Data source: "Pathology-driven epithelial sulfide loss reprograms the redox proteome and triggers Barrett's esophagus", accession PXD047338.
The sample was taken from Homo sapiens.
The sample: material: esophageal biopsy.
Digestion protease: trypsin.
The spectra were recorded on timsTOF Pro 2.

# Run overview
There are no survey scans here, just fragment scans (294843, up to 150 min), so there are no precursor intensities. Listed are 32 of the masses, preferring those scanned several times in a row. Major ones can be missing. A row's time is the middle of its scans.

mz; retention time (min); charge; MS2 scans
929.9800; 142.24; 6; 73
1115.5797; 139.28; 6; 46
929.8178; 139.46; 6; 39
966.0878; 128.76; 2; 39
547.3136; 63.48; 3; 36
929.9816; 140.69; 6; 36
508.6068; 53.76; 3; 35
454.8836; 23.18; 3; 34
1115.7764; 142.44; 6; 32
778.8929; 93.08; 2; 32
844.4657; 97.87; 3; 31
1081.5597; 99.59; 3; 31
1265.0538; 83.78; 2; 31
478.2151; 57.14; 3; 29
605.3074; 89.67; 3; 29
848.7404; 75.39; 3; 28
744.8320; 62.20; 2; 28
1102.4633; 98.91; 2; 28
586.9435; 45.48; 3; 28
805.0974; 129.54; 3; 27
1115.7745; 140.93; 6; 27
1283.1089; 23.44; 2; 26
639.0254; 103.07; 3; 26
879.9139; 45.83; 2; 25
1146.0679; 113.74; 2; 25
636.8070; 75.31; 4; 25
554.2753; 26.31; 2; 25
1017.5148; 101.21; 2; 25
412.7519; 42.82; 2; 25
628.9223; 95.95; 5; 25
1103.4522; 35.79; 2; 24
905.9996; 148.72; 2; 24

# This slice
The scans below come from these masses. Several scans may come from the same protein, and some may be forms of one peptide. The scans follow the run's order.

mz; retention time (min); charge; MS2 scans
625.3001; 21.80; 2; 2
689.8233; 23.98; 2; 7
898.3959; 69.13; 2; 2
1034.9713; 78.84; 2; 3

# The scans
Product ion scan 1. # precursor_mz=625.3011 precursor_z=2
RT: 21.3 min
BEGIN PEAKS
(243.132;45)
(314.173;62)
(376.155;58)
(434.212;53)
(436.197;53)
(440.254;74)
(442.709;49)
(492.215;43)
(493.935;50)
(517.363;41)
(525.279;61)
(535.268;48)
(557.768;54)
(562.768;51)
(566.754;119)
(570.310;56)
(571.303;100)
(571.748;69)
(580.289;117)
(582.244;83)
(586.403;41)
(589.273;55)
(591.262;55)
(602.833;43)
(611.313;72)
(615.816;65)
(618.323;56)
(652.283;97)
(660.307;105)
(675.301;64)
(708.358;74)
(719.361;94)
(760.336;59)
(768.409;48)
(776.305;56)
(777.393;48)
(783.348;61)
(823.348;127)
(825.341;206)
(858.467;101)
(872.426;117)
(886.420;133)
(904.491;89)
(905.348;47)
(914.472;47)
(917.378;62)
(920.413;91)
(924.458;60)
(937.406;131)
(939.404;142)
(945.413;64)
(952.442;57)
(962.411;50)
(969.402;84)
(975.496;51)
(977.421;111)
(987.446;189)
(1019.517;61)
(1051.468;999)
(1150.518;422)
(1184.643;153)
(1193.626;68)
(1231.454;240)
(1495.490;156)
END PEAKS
Proposed peptide: VVDLM[+31.9898]AHM[+15.9949]ASK
Confidence: 0.85
Source protein: Glyceraldehyde-3-phosphate dehydrogenase (GAPDH, P04406)
Identified fragments: b3 (314.173); y4-H2O (434.212); y5-CH4SO (525.279); y10-H2O 2+ (566.754); y5 (589.273); y6 (660.307); y7 (823.348); y8-CH4SO (872.426); b8 (945.413); y9-CH4SO (987.446); y9 (1051.468); y10 (1150.518)

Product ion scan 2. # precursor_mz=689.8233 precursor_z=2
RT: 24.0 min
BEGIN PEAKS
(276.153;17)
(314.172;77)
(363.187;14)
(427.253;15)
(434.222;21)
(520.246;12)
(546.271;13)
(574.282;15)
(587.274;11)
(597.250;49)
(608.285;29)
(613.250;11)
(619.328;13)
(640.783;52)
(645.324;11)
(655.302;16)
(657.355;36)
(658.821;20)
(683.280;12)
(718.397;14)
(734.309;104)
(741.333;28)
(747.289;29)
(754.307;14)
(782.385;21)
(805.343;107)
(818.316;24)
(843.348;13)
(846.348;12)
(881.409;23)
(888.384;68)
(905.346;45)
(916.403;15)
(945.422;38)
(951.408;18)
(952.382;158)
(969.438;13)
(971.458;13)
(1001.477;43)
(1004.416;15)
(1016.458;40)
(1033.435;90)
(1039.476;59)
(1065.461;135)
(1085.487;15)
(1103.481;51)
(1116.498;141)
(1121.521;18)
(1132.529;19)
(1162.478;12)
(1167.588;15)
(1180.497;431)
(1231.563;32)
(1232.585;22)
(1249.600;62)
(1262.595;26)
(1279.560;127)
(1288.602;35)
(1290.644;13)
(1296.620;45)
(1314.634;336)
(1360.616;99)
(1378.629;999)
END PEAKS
Compared with scan 1, this peptide measures about 129.04 Da heavier. Shared peaks include that scan's b3 and b8. Shifted by that mass: that scan's y7 to 952.382 (y8 here), y9 to 1180.497 (y10 here), y10 to 1279.560 (y11 here).
Proposed peptide: VVDLM[+15.9949]AHM[+31.9898]ASKE
Confidence: 0.90
Source protein: Glyceraldehyde-3-phosphate dehydrogenase (GAPDH, P04406)
Identified fragments: y2 (276.153); b3 (314.172); y3 (363.187); b4 (427.253); y4 (434.222); b5 (574.282); y5 (597.250); b6 (645.324); y6 (734.309); b7 (782.385); y7 (805.343); b8-CH4SO (881.409); y8-CH4SO (888.384); b8 (945.422); y8 (952.382); b9 (1016.458); b10-CH4SO (1039.476); y9 (1065.461); b10-H2O (1085.487); b10 (1103.481); y10-CH4SO (1116.498); y10-H2O (1162.478); y10 (1180.497); b11 (1231.563); y11 (1279.560); p (1378.629)

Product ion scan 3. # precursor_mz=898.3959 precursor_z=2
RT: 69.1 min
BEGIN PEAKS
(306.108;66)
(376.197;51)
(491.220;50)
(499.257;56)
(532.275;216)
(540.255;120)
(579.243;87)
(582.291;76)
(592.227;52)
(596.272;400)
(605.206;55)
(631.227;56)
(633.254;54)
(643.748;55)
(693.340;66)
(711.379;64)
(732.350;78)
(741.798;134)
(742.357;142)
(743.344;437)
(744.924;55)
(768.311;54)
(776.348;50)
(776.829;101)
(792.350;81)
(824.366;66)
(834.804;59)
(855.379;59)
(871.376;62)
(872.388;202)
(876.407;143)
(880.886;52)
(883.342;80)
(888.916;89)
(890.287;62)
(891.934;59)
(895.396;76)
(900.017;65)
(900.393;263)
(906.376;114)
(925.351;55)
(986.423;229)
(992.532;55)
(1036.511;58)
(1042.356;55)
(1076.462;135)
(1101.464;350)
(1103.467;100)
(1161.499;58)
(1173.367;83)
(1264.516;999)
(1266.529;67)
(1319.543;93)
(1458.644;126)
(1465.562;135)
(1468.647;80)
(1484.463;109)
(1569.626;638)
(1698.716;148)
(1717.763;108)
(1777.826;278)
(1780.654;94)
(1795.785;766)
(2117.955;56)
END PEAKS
Proposed peptide: LISW[+31.9898]YDNEFGYSNR
Confidence: 0.90
Source protein: Glyceraldehyde-3-phosphate dehydrogenase (GAPDH, P04406)
Identified fragments: int. SW[+31.9898] (306.108); y3 (376.197); b4 (532.275); y5-NH3 (579.243); y5 (596.272); y11 2+ (741.798); y6 (743.344); b6-H2O (792.350); y7-NH3 (855.379); y7 (872.388); y8 (986.423); y9 (1101.464); y10 (1264.516); y11-NH3 (1465.562); y12 (1569.626); p (1795.785)

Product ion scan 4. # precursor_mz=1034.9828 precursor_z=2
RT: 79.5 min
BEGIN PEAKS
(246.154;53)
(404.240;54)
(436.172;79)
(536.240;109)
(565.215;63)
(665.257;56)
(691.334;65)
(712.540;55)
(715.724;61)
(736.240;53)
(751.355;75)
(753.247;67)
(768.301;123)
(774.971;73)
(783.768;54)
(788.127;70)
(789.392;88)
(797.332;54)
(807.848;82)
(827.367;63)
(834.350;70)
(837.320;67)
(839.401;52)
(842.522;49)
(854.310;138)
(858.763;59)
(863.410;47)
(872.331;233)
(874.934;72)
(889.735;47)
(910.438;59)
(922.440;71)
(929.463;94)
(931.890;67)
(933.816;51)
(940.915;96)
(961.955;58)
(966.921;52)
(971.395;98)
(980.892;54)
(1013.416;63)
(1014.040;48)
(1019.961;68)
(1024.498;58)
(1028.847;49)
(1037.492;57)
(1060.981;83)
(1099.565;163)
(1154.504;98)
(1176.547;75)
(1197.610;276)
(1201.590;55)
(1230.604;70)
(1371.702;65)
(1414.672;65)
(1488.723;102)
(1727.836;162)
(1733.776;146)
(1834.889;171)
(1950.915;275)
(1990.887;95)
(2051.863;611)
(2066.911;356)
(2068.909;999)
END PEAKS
Proposed peptide: GILGYTEHQVVSSDFNSDT
Confidence: 0.45
Source protein: Glyceraldehyde-3-phosphate dehydrogenase (GAPDH, P04406), if the peptide is right
Identified fragments: y4 (436.172); y5-H2O (565.215); y8-H2O (854.310); y8 (872.331); y17-H2O 2+ (940.915); b18-NH3 2+ (966.921); y9 (971.395); b11 (1197.610); b13 (1371.702); b17 (1834.889)

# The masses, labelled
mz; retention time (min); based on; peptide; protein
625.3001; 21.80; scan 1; VVDLM[+31.9898]AHM[+15.9949]ASK; GAPDH
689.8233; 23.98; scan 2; VVDLM[+15.9949]AHM[+31.9898]ASKE; GAPDH
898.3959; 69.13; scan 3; LISW[+31.9898]YDNEFGYSNR; GAPDH
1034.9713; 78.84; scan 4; GILGYTEHQVVSSDFNSDT (only a guess); GAPDH, if the peptide is right

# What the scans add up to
- Scans 1, 2 and 3: 3 peptides of Glyceraldehyde-3-phosphate dehydrogenase (GAPDH, P04406). These scans cover residues 310-335 of its 335 residues. Scan 4 may belong here too.